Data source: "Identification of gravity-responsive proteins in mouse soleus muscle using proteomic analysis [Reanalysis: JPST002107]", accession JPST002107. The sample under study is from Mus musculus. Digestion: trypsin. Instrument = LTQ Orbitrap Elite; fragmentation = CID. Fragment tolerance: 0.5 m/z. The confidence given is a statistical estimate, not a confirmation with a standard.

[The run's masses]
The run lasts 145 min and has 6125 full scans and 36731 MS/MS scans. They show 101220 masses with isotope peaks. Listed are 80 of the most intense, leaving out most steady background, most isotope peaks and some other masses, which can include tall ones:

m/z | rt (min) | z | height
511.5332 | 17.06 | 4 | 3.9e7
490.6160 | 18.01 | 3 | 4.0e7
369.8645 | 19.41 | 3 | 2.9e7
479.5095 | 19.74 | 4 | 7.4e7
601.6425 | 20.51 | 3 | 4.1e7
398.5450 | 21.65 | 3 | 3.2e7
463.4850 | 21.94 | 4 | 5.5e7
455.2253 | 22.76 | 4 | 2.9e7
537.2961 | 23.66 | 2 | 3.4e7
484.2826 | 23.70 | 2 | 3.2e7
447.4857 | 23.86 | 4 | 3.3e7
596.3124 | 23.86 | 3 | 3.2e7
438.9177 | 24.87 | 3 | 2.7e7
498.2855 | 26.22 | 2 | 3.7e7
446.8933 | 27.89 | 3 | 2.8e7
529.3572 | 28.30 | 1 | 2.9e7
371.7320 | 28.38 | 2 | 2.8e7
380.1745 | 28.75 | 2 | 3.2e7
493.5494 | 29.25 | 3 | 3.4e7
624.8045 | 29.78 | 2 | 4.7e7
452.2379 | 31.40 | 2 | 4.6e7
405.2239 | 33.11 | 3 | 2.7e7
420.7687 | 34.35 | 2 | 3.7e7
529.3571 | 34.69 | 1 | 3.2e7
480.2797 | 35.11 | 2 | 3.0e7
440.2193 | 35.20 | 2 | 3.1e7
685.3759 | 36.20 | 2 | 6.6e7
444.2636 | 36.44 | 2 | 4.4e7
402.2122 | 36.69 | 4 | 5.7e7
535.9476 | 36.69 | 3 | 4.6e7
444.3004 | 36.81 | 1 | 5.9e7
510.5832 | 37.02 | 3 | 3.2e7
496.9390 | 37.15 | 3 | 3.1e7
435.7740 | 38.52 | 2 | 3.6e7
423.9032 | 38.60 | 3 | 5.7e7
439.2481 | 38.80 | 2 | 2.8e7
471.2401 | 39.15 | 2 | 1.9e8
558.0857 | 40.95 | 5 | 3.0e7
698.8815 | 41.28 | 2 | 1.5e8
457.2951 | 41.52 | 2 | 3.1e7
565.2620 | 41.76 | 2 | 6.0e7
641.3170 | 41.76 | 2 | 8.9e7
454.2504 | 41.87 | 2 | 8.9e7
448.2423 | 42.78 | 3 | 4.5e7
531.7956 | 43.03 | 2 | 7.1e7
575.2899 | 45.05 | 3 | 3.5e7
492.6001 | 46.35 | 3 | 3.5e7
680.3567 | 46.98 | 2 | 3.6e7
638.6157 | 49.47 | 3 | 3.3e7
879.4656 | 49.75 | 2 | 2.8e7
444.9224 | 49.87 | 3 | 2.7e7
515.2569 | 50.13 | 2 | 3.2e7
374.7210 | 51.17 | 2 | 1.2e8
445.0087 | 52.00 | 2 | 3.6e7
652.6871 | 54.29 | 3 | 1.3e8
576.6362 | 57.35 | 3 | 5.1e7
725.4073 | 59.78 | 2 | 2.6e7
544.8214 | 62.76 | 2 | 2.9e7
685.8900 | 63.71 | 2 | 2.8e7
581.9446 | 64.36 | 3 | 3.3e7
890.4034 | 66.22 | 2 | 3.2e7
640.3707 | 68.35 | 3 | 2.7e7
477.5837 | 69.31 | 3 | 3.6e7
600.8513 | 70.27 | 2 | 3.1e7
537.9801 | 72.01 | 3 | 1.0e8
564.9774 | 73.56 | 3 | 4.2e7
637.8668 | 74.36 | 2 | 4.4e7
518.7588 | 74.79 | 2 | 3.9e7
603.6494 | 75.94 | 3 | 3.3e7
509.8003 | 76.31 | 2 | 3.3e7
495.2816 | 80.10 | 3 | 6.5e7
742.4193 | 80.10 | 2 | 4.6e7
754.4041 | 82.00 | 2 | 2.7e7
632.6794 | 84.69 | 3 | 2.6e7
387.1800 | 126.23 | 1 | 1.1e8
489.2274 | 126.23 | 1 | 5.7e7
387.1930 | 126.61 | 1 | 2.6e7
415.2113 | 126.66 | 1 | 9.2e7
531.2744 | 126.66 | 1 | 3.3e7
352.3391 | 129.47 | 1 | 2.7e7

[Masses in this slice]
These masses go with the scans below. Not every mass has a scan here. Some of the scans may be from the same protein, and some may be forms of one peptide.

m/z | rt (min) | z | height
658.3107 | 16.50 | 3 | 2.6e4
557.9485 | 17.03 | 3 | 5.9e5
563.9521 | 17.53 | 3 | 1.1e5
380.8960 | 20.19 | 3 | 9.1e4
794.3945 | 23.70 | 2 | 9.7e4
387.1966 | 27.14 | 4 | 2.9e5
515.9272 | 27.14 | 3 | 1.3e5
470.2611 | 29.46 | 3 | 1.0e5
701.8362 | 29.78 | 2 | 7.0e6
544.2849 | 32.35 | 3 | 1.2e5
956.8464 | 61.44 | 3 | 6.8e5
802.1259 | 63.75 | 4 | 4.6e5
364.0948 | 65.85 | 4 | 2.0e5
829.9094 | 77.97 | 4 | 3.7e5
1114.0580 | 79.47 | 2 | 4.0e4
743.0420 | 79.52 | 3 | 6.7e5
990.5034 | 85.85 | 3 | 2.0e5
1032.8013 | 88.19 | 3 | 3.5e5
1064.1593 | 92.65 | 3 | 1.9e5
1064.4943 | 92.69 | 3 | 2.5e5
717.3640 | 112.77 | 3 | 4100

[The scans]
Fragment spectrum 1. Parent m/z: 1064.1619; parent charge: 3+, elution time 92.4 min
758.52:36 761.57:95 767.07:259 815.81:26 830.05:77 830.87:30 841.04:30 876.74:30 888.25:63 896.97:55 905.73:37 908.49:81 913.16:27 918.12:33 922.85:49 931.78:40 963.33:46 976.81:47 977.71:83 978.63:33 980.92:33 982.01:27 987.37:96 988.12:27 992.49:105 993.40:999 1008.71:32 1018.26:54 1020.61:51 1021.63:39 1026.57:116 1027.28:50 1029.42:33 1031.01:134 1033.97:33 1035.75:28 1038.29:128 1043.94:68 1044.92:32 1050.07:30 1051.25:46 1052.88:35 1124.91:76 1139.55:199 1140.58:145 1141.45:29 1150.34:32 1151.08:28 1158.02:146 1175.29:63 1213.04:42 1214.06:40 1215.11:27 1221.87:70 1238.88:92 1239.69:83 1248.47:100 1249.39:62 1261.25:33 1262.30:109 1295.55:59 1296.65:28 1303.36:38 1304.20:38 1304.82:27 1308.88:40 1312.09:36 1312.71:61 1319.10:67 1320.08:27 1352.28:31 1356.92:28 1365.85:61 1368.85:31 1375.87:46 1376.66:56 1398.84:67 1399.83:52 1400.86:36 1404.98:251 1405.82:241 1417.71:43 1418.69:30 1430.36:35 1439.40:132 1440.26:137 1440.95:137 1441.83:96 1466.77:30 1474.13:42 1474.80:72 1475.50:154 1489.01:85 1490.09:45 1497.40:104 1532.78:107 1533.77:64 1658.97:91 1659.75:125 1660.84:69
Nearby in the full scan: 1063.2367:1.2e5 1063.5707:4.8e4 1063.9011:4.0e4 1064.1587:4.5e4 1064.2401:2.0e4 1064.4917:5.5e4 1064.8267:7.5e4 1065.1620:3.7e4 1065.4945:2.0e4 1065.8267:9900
ID: TPLAGQQFTSRDDDPYC(+57.02)VAC(+57.02)FGELFAPK, probability 0.99
Annotated peaks: y7 at 761.57 | b14++ at 767.07 | y8 at 908.49 | y17-H2O++ at 993.40 | b18++ at 1026.57 | y10 at 1139.55 | y10 iso1 at 1140.58 | y11 at 1238.88 | y11 iso1 at 1239.69 | y21++ at 1248.47 | y12 at 1398.84 | y24++ at 1404.98 | b13 at 1417.71 | b13 iso1 at 1418.69 | y25++ at 1440.26 | b14 at 1532.78 | b14 iso1 at 1533.77 | y14 at 1658.97

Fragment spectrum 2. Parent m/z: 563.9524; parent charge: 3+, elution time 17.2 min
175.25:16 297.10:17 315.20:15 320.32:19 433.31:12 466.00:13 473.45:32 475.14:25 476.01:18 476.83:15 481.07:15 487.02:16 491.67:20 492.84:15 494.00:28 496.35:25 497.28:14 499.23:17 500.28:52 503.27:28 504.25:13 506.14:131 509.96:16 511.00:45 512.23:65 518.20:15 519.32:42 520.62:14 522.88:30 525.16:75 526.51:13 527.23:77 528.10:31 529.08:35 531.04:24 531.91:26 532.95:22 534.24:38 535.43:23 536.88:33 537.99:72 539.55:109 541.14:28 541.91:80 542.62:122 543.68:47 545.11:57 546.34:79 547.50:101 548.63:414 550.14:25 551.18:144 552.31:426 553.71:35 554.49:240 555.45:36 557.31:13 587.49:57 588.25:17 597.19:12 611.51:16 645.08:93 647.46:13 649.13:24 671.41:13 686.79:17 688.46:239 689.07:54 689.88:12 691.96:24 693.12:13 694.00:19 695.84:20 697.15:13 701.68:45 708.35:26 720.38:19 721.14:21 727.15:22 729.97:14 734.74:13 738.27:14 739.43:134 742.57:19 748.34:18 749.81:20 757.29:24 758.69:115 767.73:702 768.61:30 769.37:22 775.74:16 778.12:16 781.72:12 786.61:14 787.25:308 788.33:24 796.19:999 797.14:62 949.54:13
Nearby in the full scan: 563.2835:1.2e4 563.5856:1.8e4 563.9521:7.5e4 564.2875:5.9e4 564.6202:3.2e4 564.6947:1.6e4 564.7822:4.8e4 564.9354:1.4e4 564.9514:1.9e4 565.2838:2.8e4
ID: VGGTSDVEVNE(+57.02)KKDR, probability 0.30; VGGTSDVEVNEKK(+57.02)DR, probability 0.25; VGGTSDVEVNEKKD(+57.02)R, probability 0.10; VGGTSDVEVNEK(+57.02)KDR, probability 0.05; none of these, probability 0.30
Localization is not certain.
Annotated peaks under the best match: y7++ at 473.45 | b14+++ or y13-H2O+++ at 506.14 | y8++ at 537.99 | y4 at 546.34 | y9++ at 587.49 | y10++ at 645.08 | y11++ at 688.46 | b14++ or y13-H2O++ at 758.69 | y13++ at 767.73 | y14++ at 796.19

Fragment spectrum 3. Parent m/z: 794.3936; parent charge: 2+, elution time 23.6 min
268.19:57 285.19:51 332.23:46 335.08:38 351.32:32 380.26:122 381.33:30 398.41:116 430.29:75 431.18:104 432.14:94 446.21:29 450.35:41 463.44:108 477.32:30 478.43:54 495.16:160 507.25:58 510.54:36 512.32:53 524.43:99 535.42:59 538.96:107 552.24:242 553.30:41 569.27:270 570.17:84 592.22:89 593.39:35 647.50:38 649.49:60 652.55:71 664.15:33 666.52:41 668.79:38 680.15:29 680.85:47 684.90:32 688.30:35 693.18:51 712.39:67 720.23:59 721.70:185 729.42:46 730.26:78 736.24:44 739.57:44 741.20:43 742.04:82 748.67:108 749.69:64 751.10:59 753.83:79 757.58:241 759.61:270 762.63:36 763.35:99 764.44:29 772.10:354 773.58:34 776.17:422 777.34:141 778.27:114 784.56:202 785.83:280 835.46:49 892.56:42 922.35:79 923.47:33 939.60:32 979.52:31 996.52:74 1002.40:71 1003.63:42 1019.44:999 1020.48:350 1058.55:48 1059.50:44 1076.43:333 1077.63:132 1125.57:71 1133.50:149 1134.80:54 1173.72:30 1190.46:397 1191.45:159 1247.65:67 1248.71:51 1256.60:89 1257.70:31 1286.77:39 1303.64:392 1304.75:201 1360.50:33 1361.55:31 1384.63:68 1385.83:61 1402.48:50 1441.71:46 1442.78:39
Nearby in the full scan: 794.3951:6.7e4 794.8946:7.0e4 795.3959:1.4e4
ID: K(+57.02)VLGNPSNEEMNAK, probability 0.40; (+57.02)-KVLGNPSNEEMNAK, probability 0.35; none of these, probability 0.25
Localization is not certain.
Annotated peaks under the best match: b2-NH3 at 268.19 | b2 at 285.19 | y3 at 332.23 | b3-H2O at 380.26 | b3 at 398.41 | y4-NH3 at 446.21 | y4 at 463.44 | b5-NH3 at 552.24 | b5-NH3 iso1 at 553.30 | b5 at 569.27 | b5 iso1 at 570.17 | y5 at 592.22 | y5 iso1 at 593.39 | b6-NH3 at 649.49 | b6 at 666.52 | y7 at 835.46 | y8 at 922.35 | y8 iso1 at 923.47 | b9-NH3 at 979.52 | b9 at 996.52 | y9-NH3 at 1002.40 | y9 at 1019.44 | y9 iso1 at 1020.48 | b10 at 1125.57 | y10 at 1133.50 | y11 at 1190.46 | y11 iso1 at 1191.45 | b11 at 1256.60 | b11 iso1 at 1257.70 | y12 at 1303.64 | y12 iso1 at 1304.75 | y13-H2O at 1384.63 | b13 at 1441.71 | b13 iso1 at 1442.78

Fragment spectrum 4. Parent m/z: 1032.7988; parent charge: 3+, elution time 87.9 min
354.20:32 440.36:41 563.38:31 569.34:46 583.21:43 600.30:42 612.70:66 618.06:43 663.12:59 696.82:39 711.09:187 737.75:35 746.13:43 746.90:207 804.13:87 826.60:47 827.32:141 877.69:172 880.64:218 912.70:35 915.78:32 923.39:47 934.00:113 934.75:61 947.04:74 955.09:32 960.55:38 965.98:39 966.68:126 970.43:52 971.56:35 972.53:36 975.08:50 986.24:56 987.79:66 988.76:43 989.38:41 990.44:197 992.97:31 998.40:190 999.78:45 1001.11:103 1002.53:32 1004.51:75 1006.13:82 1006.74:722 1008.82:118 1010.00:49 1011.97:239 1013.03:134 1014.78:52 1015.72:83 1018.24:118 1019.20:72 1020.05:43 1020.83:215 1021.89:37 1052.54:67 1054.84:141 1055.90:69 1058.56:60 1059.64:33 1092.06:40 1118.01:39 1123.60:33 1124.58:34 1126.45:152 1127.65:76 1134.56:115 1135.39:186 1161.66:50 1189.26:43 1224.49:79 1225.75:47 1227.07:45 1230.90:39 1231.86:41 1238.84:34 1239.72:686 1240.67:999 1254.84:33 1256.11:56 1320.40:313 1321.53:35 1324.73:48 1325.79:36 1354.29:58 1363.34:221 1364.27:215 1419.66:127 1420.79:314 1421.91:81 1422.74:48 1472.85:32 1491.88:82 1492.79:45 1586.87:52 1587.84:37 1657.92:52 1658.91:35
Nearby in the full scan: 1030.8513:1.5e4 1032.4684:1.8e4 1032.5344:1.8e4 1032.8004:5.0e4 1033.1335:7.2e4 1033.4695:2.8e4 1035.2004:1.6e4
ID: QELSC(+57.02)PLC(+57.02)LQLFDAPVTAEC(+57.02)GHSFC(+57.02)R with an M+1 precursor, probability 0.90
Annotated peaks: y4 at 569.34 | b5-H2O at 600.30 | y12++ at 711.09 | y14++ at 804.13 | y15++ at 877.69 | y7 at 923.39 | y16++ at 934.00 | b8-H2O at 970.43 | b8-H2O iso1 at 971.56 | y17++ at 998.40 | y8 at 1052.54 | y18++ at 1054.84 | y9 at 1123.60 | y19++ at 1134.56 | y10 at 1224.49 | y21++ at 1239.72 | b11-H2O at 1324.73 | b11-H2O iso1 at 1325.79 | y23++ at 1363.34 | y24++ at 1419.66 | y12 at 1420.79 | y12 iso1 at 1421.91 | y13 at 1491.88 | y13 iso1 at 1492.79

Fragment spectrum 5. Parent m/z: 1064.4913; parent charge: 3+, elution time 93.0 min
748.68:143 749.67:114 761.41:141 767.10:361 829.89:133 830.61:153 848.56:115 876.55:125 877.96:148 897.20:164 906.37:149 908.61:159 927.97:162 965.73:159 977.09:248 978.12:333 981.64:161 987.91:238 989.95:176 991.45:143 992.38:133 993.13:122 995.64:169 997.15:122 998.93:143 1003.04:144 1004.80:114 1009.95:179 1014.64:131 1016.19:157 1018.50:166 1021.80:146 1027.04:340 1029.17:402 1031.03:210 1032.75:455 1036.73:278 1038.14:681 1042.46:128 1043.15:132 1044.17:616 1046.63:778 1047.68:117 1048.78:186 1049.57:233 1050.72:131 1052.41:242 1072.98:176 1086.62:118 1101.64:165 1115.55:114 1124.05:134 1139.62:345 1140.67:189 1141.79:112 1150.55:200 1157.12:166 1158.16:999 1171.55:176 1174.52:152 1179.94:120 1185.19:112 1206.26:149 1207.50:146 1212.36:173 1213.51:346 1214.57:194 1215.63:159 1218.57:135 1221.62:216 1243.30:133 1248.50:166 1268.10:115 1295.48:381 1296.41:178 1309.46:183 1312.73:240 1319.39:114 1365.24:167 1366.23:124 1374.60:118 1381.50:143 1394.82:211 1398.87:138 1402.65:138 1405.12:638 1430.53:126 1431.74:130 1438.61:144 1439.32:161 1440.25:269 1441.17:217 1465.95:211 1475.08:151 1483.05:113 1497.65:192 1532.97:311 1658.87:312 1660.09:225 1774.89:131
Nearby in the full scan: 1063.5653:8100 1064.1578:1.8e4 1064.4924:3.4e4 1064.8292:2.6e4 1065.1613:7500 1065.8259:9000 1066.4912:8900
ID: TPLAGQQFTSRDDDPYC(+57.02)VAC(+57.02)FGELFAPK with an M+1 precursor, probability 0.55; TPLAGQQ(+0.98)FTSRDDDPYC(+57.02)VAC(+57.02)FGELFAPK, probability 0.25; TPLAGQ(+0.98)QFTSRDDDPYC(+57.02)VAC(+57.02)FGELFAPK, probability 0.05
Annotated peaks under the best match: y7 at 761.41 | b14++ at 767.10 | y14++ at 829.89 | b16++ at 897.20 | y8 at 908.61 | b17++ at 977.09 | y19++ at 1124.05 | y10 at 1139.62 | y10 iso1 at 1140.67 | y20++ at 1174.52 | b24++ at 1365.24 | y12 at 1398.87 | y25++ at 1440.25 | b14 at 1532.97 | y14 at 1658.87

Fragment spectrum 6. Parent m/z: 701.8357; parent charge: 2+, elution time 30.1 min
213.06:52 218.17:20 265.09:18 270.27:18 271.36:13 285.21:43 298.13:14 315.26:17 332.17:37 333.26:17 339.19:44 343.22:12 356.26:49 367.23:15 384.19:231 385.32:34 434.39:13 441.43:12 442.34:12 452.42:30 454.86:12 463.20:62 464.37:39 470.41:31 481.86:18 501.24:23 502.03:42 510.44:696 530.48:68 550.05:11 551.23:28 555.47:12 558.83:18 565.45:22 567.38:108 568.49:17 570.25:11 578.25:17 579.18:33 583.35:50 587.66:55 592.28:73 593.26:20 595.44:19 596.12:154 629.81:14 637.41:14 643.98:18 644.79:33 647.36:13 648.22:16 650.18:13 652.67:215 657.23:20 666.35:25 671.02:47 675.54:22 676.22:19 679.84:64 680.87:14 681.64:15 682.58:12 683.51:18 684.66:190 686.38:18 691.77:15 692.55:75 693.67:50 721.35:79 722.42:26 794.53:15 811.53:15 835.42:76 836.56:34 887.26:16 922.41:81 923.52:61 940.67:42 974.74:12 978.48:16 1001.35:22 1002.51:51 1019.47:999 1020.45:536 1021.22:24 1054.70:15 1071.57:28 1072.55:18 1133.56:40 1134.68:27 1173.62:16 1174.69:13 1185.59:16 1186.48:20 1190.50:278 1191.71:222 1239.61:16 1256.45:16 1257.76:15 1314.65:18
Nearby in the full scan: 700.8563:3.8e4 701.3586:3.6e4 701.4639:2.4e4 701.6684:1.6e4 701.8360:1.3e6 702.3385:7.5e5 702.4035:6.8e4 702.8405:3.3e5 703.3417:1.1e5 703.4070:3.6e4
ID: VLGNPSNEEMNAK, probability 0.99
Annotated peaks: b2 at 213.06 | y2 at 218.17 | y3 at 332.17 | a4 at 356.26 | b4 at 384.19 | b4 iso1 at 385.32 | y9++ at 510.44 | b6-NH3 at 551.23 | y10++ at 567.38 | y5 at 592.28 | y5 iso1 at 593.26 | y11++ at 596.12 | y12++ at 652.67 | y6 at 721.35 | y6 iso1 at 722.42 | y7 at 835.42 | y7 iso1 at 836.56 | y8 at 922.41 | y9-H2O at 1001.35 | y9-NH3 at 1002.51 | y9 at 1019.47 | y9 iso1 at 1020.45 | b10 at 1071.57 | b10 iso1 at 1072.55 | y10 at 1133.56 | y10 iso1 at 1134.68 | y11 at 1190.50

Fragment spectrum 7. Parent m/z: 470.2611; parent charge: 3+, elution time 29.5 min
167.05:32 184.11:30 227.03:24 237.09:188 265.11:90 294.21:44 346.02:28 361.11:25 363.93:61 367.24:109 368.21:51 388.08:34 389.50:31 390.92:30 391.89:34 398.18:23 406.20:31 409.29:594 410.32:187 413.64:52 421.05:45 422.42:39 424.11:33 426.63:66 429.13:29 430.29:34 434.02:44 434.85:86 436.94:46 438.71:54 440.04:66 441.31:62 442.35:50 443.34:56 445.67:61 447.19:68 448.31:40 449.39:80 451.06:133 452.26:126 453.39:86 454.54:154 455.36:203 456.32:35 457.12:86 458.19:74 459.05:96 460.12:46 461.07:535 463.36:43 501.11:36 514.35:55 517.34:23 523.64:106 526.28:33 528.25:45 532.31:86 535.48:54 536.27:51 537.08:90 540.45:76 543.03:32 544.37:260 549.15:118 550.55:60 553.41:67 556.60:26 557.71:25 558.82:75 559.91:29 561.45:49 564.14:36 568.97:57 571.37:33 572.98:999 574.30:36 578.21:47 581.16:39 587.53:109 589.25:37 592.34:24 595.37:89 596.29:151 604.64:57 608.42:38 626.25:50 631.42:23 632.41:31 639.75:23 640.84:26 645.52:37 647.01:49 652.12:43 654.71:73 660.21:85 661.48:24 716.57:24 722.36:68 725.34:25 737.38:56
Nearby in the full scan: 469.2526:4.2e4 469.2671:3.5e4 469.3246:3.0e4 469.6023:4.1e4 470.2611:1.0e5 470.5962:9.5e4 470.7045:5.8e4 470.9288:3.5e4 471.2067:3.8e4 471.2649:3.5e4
ID: TYVE(+57.02)KVDELKK, probability 0.30; TYVEK(+57.02)VDELKK, probability 0.05; none of these, probability 0.65
Localization is not certain.
Annotated peaks under the best match: a2 at 237.09 | b2 at 265.11 | y4 at 517.34 | y8++ at 523.64 | b4-H2O at 532.31 | y9++ at 572.98 | y5 at 632.41

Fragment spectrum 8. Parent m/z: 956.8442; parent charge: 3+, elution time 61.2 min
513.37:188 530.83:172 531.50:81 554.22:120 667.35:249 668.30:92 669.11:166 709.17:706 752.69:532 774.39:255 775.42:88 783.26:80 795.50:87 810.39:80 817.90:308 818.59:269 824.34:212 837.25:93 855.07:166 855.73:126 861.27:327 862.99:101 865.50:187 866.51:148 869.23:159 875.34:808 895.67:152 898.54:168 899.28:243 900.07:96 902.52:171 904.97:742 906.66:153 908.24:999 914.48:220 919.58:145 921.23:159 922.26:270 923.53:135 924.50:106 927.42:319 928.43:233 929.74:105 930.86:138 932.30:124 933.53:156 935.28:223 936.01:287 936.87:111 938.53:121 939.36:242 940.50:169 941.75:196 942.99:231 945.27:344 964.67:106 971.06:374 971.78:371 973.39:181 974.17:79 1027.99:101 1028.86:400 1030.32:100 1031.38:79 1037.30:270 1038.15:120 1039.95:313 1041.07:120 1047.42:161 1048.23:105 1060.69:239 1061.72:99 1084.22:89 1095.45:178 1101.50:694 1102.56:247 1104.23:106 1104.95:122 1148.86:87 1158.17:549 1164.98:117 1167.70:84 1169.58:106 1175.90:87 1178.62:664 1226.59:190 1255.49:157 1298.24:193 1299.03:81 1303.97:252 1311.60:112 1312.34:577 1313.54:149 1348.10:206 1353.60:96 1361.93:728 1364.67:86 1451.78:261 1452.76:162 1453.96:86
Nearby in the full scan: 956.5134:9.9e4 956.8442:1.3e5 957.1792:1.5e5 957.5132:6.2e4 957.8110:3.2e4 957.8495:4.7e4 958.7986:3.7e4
ID: ASEEHLKQ(+0.98)HYIDLKDRPFFPGLVK, probability 0.85; none of these, probability 0.15
Annotated peaks: y5 at 513.37 | b5 at 554.22 | b6 at 667.35 | b6 iso1 at 668.30 | y12++ at 709.17 | b7 at 795.50 | y21+++ at 861.27 | b22+++ at 875.34 | b15++ or y15++ at 904.97 | b23+++ at 908.24 | y16++ at 973.39 | y9 at 1060.69 | y9 iso1 at 1061.72 | y18++ at 1101.50 | y19++ at 1158.17 | b19++ at 1178.62 | b22++ at 1312.34 | b23++ at 1361.93

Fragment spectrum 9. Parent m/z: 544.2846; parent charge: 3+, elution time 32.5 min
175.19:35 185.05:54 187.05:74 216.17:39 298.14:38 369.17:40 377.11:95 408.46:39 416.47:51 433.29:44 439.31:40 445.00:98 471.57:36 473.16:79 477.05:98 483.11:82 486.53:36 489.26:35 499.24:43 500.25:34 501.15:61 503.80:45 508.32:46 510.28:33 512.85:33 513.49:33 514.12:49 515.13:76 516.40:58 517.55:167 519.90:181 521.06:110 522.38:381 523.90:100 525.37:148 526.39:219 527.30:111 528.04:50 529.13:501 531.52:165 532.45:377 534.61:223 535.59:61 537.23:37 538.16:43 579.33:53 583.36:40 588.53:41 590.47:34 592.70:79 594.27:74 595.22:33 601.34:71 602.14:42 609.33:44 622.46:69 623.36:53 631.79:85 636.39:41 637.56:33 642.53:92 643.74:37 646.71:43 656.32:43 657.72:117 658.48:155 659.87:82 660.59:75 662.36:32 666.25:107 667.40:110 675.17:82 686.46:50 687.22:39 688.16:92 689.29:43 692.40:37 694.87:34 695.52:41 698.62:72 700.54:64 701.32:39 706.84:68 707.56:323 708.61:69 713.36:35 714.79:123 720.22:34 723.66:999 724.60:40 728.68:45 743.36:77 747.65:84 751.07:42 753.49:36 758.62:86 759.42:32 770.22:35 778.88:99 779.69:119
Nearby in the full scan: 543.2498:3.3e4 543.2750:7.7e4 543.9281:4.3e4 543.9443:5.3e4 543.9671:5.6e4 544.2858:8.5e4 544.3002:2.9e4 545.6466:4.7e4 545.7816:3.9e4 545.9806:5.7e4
ID: unidentified

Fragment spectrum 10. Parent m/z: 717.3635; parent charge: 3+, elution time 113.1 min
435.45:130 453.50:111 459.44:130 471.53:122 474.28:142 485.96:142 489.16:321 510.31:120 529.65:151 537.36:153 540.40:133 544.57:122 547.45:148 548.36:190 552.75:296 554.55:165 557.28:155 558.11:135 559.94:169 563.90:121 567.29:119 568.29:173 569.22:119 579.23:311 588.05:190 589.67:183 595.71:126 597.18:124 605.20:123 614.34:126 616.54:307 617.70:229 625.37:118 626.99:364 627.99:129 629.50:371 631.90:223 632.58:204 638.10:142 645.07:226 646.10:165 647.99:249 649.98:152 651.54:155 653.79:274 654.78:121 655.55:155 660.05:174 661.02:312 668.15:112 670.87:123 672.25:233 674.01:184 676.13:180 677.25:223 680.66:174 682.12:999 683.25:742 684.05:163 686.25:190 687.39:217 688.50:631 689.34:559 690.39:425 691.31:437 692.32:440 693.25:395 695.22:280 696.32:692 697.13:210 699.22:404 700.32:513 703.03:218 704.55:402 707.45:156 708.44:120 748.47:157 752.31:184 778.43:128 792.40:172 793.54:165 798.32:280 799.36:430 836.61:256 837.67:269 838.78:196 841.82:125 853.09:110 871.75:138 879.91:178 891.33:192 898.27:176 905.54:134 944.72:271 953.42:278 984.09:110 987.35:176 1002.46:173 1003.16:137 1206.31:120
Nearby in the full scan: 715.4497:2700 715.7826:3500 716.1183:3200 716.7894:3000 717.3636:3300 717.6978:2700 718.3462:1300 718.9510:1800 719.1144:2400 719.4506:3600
ID: no peptide assigned

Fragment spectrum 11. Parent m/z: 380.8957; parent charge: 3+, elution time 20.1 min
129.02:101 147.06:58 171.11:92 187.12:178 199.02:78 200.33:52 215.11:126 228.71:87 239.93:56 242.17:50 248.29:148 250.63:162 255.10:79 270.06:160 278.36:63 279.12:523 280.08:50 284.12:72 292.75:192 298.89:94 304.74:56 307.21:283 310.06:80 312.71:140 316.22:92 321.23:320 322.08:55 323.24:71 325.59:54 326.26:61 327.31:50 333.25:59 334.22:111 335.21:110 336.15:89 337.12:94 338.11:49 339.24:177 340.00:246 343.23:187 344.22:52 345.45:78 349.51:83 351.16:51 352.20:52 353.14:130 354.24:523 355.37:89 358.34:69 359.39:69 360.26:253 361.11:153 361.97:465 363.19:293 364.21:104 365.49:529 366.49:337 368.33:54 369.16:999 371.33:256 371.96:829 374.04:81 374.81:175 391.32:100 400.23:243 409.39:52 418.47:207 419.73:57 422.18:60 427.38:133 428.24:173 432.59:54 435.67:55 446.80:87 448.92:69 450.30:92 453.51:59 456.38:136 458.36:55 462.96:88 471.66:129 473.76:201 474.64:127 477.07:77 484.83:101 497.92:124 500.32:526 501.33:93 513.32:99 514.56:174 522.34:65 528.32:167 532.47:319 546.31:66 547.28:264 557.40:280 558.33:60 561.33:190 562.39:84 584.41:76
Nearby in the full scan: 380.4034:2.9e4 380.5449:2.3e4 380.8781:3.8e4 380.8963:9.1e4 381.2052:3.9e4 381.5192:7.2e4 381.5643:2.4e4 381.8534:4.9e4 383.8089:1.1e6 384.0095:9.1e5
ID: no reliable match

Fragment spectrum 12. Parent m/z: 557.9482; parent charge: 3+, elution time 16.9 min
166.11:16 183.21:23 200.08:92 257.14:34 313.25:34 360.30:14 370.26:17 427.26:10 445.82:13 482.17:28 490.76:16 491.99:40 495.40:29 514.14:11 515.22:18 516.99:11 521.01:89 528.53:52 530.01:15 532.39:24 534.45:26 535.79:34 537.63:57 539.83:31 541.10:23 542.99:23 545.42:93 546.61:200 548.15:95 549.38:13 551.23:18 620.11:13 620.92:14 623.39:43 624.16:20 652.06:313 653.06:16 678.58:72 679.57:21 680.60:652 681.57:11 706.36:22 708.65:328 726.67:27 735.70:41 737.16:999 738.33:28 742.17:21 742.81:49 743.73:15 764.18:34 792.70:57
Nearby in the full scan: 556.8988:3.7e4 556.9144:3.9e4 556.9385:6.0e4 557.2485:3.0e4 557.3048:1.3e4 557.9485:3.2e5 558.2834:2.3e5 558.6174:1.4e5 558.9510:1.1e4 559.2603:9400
ID: AQIGGPEAGK(+57.02)SEQSGAK, probability 0.20; AQIGGPE(+57.02)AGKSEQSGAK, probability 0.10; none of these, probability 0.70
Localization is not certain.
Annotated peaks under the best match: b2 at 200.08 | y3-H2O at 257.14 | b3 at 313.25 | y12++ at 623.39 | y13++ at 652.06 | y14++ at 680.60 | y15++ at 737.16

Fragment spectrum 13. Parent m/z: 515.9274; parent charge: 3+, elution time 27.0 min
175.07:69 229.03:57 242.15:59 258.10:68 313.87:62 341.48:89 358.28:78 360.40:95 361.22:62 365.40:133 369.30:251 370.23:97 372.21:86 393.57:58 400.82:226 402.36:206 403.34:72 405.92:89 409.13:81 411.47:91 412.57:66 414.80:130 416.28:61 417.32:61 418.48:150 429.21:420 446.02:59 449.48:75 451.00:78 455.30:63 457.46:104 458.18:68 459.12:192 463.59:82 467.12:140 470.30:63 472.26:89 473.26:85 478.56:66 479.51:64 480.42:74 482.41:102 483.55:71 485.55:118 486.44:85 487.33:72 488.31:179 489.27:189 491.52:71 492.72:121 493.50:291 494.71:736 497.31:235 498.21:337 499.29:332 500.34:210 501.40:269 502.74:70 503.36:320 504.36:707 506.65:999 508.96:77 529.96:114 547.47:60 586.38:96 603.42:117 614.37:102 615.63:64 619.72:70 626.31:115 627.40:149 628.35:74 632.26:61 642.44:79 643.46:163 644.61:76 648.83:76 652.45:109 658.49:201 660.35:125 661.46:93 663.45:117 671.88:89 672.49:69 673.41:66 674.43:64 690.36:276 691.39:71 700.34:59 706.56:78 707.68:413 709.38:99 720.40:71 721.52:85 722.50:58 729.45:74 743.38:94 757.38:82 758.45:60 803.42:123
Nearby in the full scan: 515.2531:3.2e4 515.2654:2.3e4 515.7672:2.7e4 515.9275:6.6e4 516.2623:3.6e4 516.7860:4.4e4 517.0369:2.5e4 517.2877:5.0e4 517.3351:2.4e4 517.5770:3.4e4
ID: RKDDVELSDFHGK, probability 0.99
Annotated peaks: b6++ or a3 at 372.21 | y7++ at 402.36 | b7++ at 429.21 | b8++ at 472.26 | y4 at 488.31 | b4-H2O at 497.31 | b4-NH3 at 498.21 | b9++ at 529.96 | y5 or b10++ at 603.42 | b5 at 614.37 | b11++ at 671.88 | y6 at 690.36 | y6 iso1 at 691.39 | b6 at 743.38 | y7 at 803.42

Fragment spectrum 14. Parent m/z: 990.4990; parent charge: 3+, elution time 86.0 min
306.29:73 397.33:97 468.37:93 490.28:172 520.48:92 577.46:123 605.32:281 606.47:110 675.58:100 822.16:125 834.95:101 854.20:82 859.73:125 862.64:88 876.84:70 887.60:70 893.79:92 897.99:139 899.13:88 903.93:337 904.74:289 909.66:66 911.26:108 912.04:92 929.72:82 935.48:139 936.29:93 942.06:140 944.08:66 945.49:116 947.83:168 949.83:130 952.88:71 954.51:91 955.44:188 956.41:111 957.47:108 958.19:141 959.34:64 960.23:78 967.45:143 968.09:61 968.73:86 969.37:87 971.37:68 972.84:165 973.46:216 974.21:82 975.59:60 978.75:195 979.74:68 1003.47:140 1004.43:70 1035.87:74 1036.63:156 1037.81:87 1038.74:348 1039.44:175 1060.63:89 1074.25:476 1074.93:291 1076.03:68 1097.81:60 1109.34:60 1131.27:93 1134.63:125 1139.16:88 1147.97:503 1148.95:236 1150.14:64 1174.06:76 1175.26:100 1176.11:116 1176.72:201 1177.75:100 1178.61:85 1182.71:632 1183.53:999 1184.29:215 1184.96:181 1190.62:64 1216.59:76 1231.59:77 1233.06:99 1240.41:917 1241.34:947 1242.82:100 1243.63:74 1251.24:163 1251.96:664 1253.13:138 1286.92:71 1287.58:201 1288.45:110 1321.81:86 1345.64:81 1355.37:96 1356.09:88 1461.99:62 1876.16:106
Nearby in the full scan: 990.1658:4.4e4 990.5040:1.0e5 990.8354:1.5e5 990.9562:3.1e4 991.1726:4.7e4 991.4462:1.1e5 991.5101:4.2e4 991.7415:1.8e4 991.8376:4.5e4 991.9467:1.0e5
ID: VC(+57.02)HAHPTLSEAFREAN(+0.98)LAAAFGKPINF, probability 0.45; VC(+57.02)HAHPTLSEAFREANLAAAFGKPINF with an M+1 precursor, probability 0.20; none of these, probability 0.35
Annotated peaks under the best match: b3 at 397.33 | b4 at 468.37 | y4 at 490.28 | b5 at 605.32 | b5 iso1 at 606.47 | y6 at 675.58 | y23+++ at 834.95 | b15++ at 854.20 | b17++ at 968.09 | b9 or b18++ at 1003.47 | b19++ at 1038.74 | b20++ at 1074.25 | y21++ at 1134.63 | b21-H2O++ at 1139.16 | b21++ at 1147.97 | y22-H2O++ at 1174.06 | b22++ at 1176.72 | y22++ at 1183.53 | b23-H2O++ at 1231.59 | b23++ at 1240.41 | y23-H2O++ at 1242.82 | y23++ at 1251.96 | y24++ at 1287.58 | b25++ at 1345.64 | y25++ at 1356.09

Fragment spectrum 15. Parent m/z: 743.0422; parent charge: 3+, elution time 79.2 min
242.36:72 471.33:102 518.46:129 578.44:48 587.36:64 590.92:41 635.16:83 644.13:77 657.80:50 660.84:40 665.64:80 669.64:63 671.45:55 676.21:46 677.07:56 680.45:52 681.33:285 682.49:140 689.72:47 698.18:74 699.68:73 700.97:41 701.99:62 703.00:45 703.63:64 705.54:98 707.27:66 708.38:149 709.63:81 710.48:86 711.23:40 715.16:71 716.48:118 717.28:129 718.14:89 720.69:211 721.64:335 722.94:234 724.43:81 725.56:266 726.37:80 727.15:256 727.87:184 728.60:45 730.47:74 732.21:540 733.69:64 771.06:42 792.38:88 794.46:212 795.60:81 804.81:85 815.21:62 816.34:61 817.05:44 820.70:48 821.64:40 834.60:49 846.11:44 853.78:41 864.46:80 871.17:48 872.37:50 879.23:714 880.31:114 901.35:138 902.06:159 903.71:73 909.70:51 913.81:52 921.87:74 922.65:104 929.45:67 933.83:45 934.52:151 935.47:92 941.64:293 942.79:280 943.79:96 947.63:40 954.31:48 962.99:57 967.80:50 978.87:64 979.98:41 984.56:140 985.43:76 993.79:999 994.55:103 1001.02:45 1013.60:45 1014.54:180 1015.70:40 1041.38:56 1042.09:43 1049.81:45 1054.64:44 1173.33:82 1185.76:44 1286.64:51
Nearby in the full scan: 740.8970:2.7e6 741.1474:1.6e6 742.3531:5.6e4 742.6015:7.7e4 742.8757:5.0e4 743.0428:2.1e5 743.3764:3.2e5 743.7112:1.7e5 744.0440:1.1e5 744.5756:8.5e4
ID: LKTQPTDEEMLFIYSHFK, probability 0.99
Annotated peaks: b2 at 242.36 | b4 at 471.33 | y4 at 518.46 | b10++ at 587.36 | b11-H2O++ at 635.16 | b11++ at 644.13 | b6 at 669.64 | y5 at 681.33 | y5 iso1 at 682.49 | y17+++ at 705.54 | b12++ at 717.28 | y6 at 794.46 | y6 iso1 at 795.60 | y14++ at 879.23 | y7 at 941.64 | b16++ at 967.80 | y16-H2O++ at 984.56 | y16++ at 993.79 | y8 at 1054.64 | y9 at 1185.76 | b11 at 1286.64

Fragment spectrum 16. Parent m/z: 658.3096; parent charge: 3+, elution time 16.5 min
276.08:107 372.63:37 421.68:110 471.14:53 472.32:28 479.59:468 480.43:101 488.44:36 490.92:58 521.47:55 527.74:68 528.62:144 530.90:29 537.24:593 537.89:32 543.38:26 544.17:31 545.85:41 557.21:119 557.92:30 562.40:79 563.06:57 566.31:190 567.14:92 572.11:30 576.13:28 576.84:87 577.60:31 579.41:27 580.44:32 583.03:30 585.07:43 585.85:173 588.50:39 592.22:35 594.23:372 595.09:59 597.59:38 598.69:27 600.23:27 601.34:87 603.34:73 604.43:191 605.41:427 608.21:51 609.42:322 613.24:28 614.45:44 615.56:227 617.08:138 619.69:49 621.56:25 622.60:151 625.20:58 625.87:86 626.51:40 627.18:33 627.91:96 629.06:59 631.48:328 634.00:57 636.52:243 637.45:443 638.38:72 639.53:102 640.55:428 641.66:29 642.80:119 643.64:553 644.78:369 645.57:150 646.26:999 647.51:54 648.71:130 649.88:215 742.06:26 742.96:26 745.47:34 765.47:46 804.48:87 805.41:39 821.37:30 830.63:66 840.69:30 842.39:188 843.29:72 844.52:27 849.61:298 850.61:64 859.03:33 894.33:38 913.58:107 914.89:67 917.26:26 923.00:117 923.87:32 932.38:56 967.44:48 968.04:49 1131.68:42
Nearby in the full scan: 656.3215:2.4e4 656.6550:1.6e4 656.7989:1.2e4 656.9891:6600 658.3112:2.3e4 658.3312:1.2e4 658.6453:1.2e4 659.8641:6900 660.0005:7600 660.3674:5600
ID: (+57.02)-RVEC(+57.02)SDQKAPPAGEDTR, probability 0.50; RVE(+57.02)C(+57.02)SDQKAPPAGEDTR, probability 0.20; none of these, probability 0.30
Localization is not certain.
Annotated peaks under the best match: y2 at 276.08 | y8++ at 421.68 | b14+++ at 528.62 | b9-H2O++ at 557.21 | b9++ at 566.31 | y12++ at 642.80 | y7 at 745.47 | b6 at 804.48 | b6 iso1 at 805.41 | y8 at 842.39 | y8 iso1 at 843.29 | b15++ at 849.61 | y9 at 913.58 | b7 at 932.38

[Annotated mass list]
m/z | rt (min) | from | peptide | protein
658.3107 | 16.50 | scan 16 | (+57.02)-RVEC(+57.02)SDQKAPPAGEDTR (only a guess) | Trim72, if the peptide is right
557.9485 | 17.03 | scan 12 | AQIGGPEAGK(+57.02)SEQSGAK (only a guess) | Hspb1, if the peptide is right
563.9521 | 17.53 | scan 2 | VGGTSDVEVNE(+57.02)KKDR (only a guess) | Hspd1, if the peptide is right
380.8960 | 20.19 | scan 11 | unknown | -
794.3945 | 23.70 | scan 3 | K(+57.02)VLGNPSNEEMNAK (only a guess) | Myl1, if the peptide is right
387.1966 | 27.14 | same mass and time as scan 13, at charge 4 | RKDDVELSDFHGK | Pdpr
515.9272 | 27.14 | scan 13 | RKDDVELSDFHGK | Pdpr
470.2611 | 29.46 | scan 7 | TYVE(+57.02)KVDELKK (only a guess) | Dbi, if the peptide is right
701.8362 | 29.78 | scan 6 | VLGNPSNEEMNAK | Myl1
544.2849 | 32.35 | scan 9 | unknown | -
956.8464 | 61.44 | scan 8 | ASEEHLKQ(+0.98)HYIDLKDRPFFPGLVK | Nme2
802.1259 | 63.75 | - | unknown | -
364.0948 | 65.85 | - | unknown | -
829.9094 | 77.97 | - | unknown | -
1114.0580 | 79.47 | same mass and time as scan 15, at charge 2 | LKTQPTDEEMLFIYSHFK | Dbi
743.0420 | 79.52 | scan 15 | LKTQPTDEEMLFIYSHFK | Dbi
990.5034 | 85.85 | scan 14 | VC(+57.02)HAHPTLSEAFREAN(+0.98)LAAAFGKPINF (only a guess) | Dld, if the peptide is right
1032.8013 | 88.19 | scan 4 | QELSC(+57.02)PLC(+57.02)LQLFDAPVTAEC(+57.02)GHSFC(+57.02)R with an M+1 precursor | Trim72
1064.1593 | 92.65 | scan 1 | TPLAGQQFTSRDDDPYC(+57.02)VAC(+57.02)FGELFAPK | Fhl3
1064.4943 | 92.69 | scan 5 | TPLAGQQFTSRDDDPYC(+57.02)VAC(+57.02)FGELFAPK with an M+1 precursor (modification uncertain) | Fhl3
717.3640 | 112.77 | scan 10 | unknown | -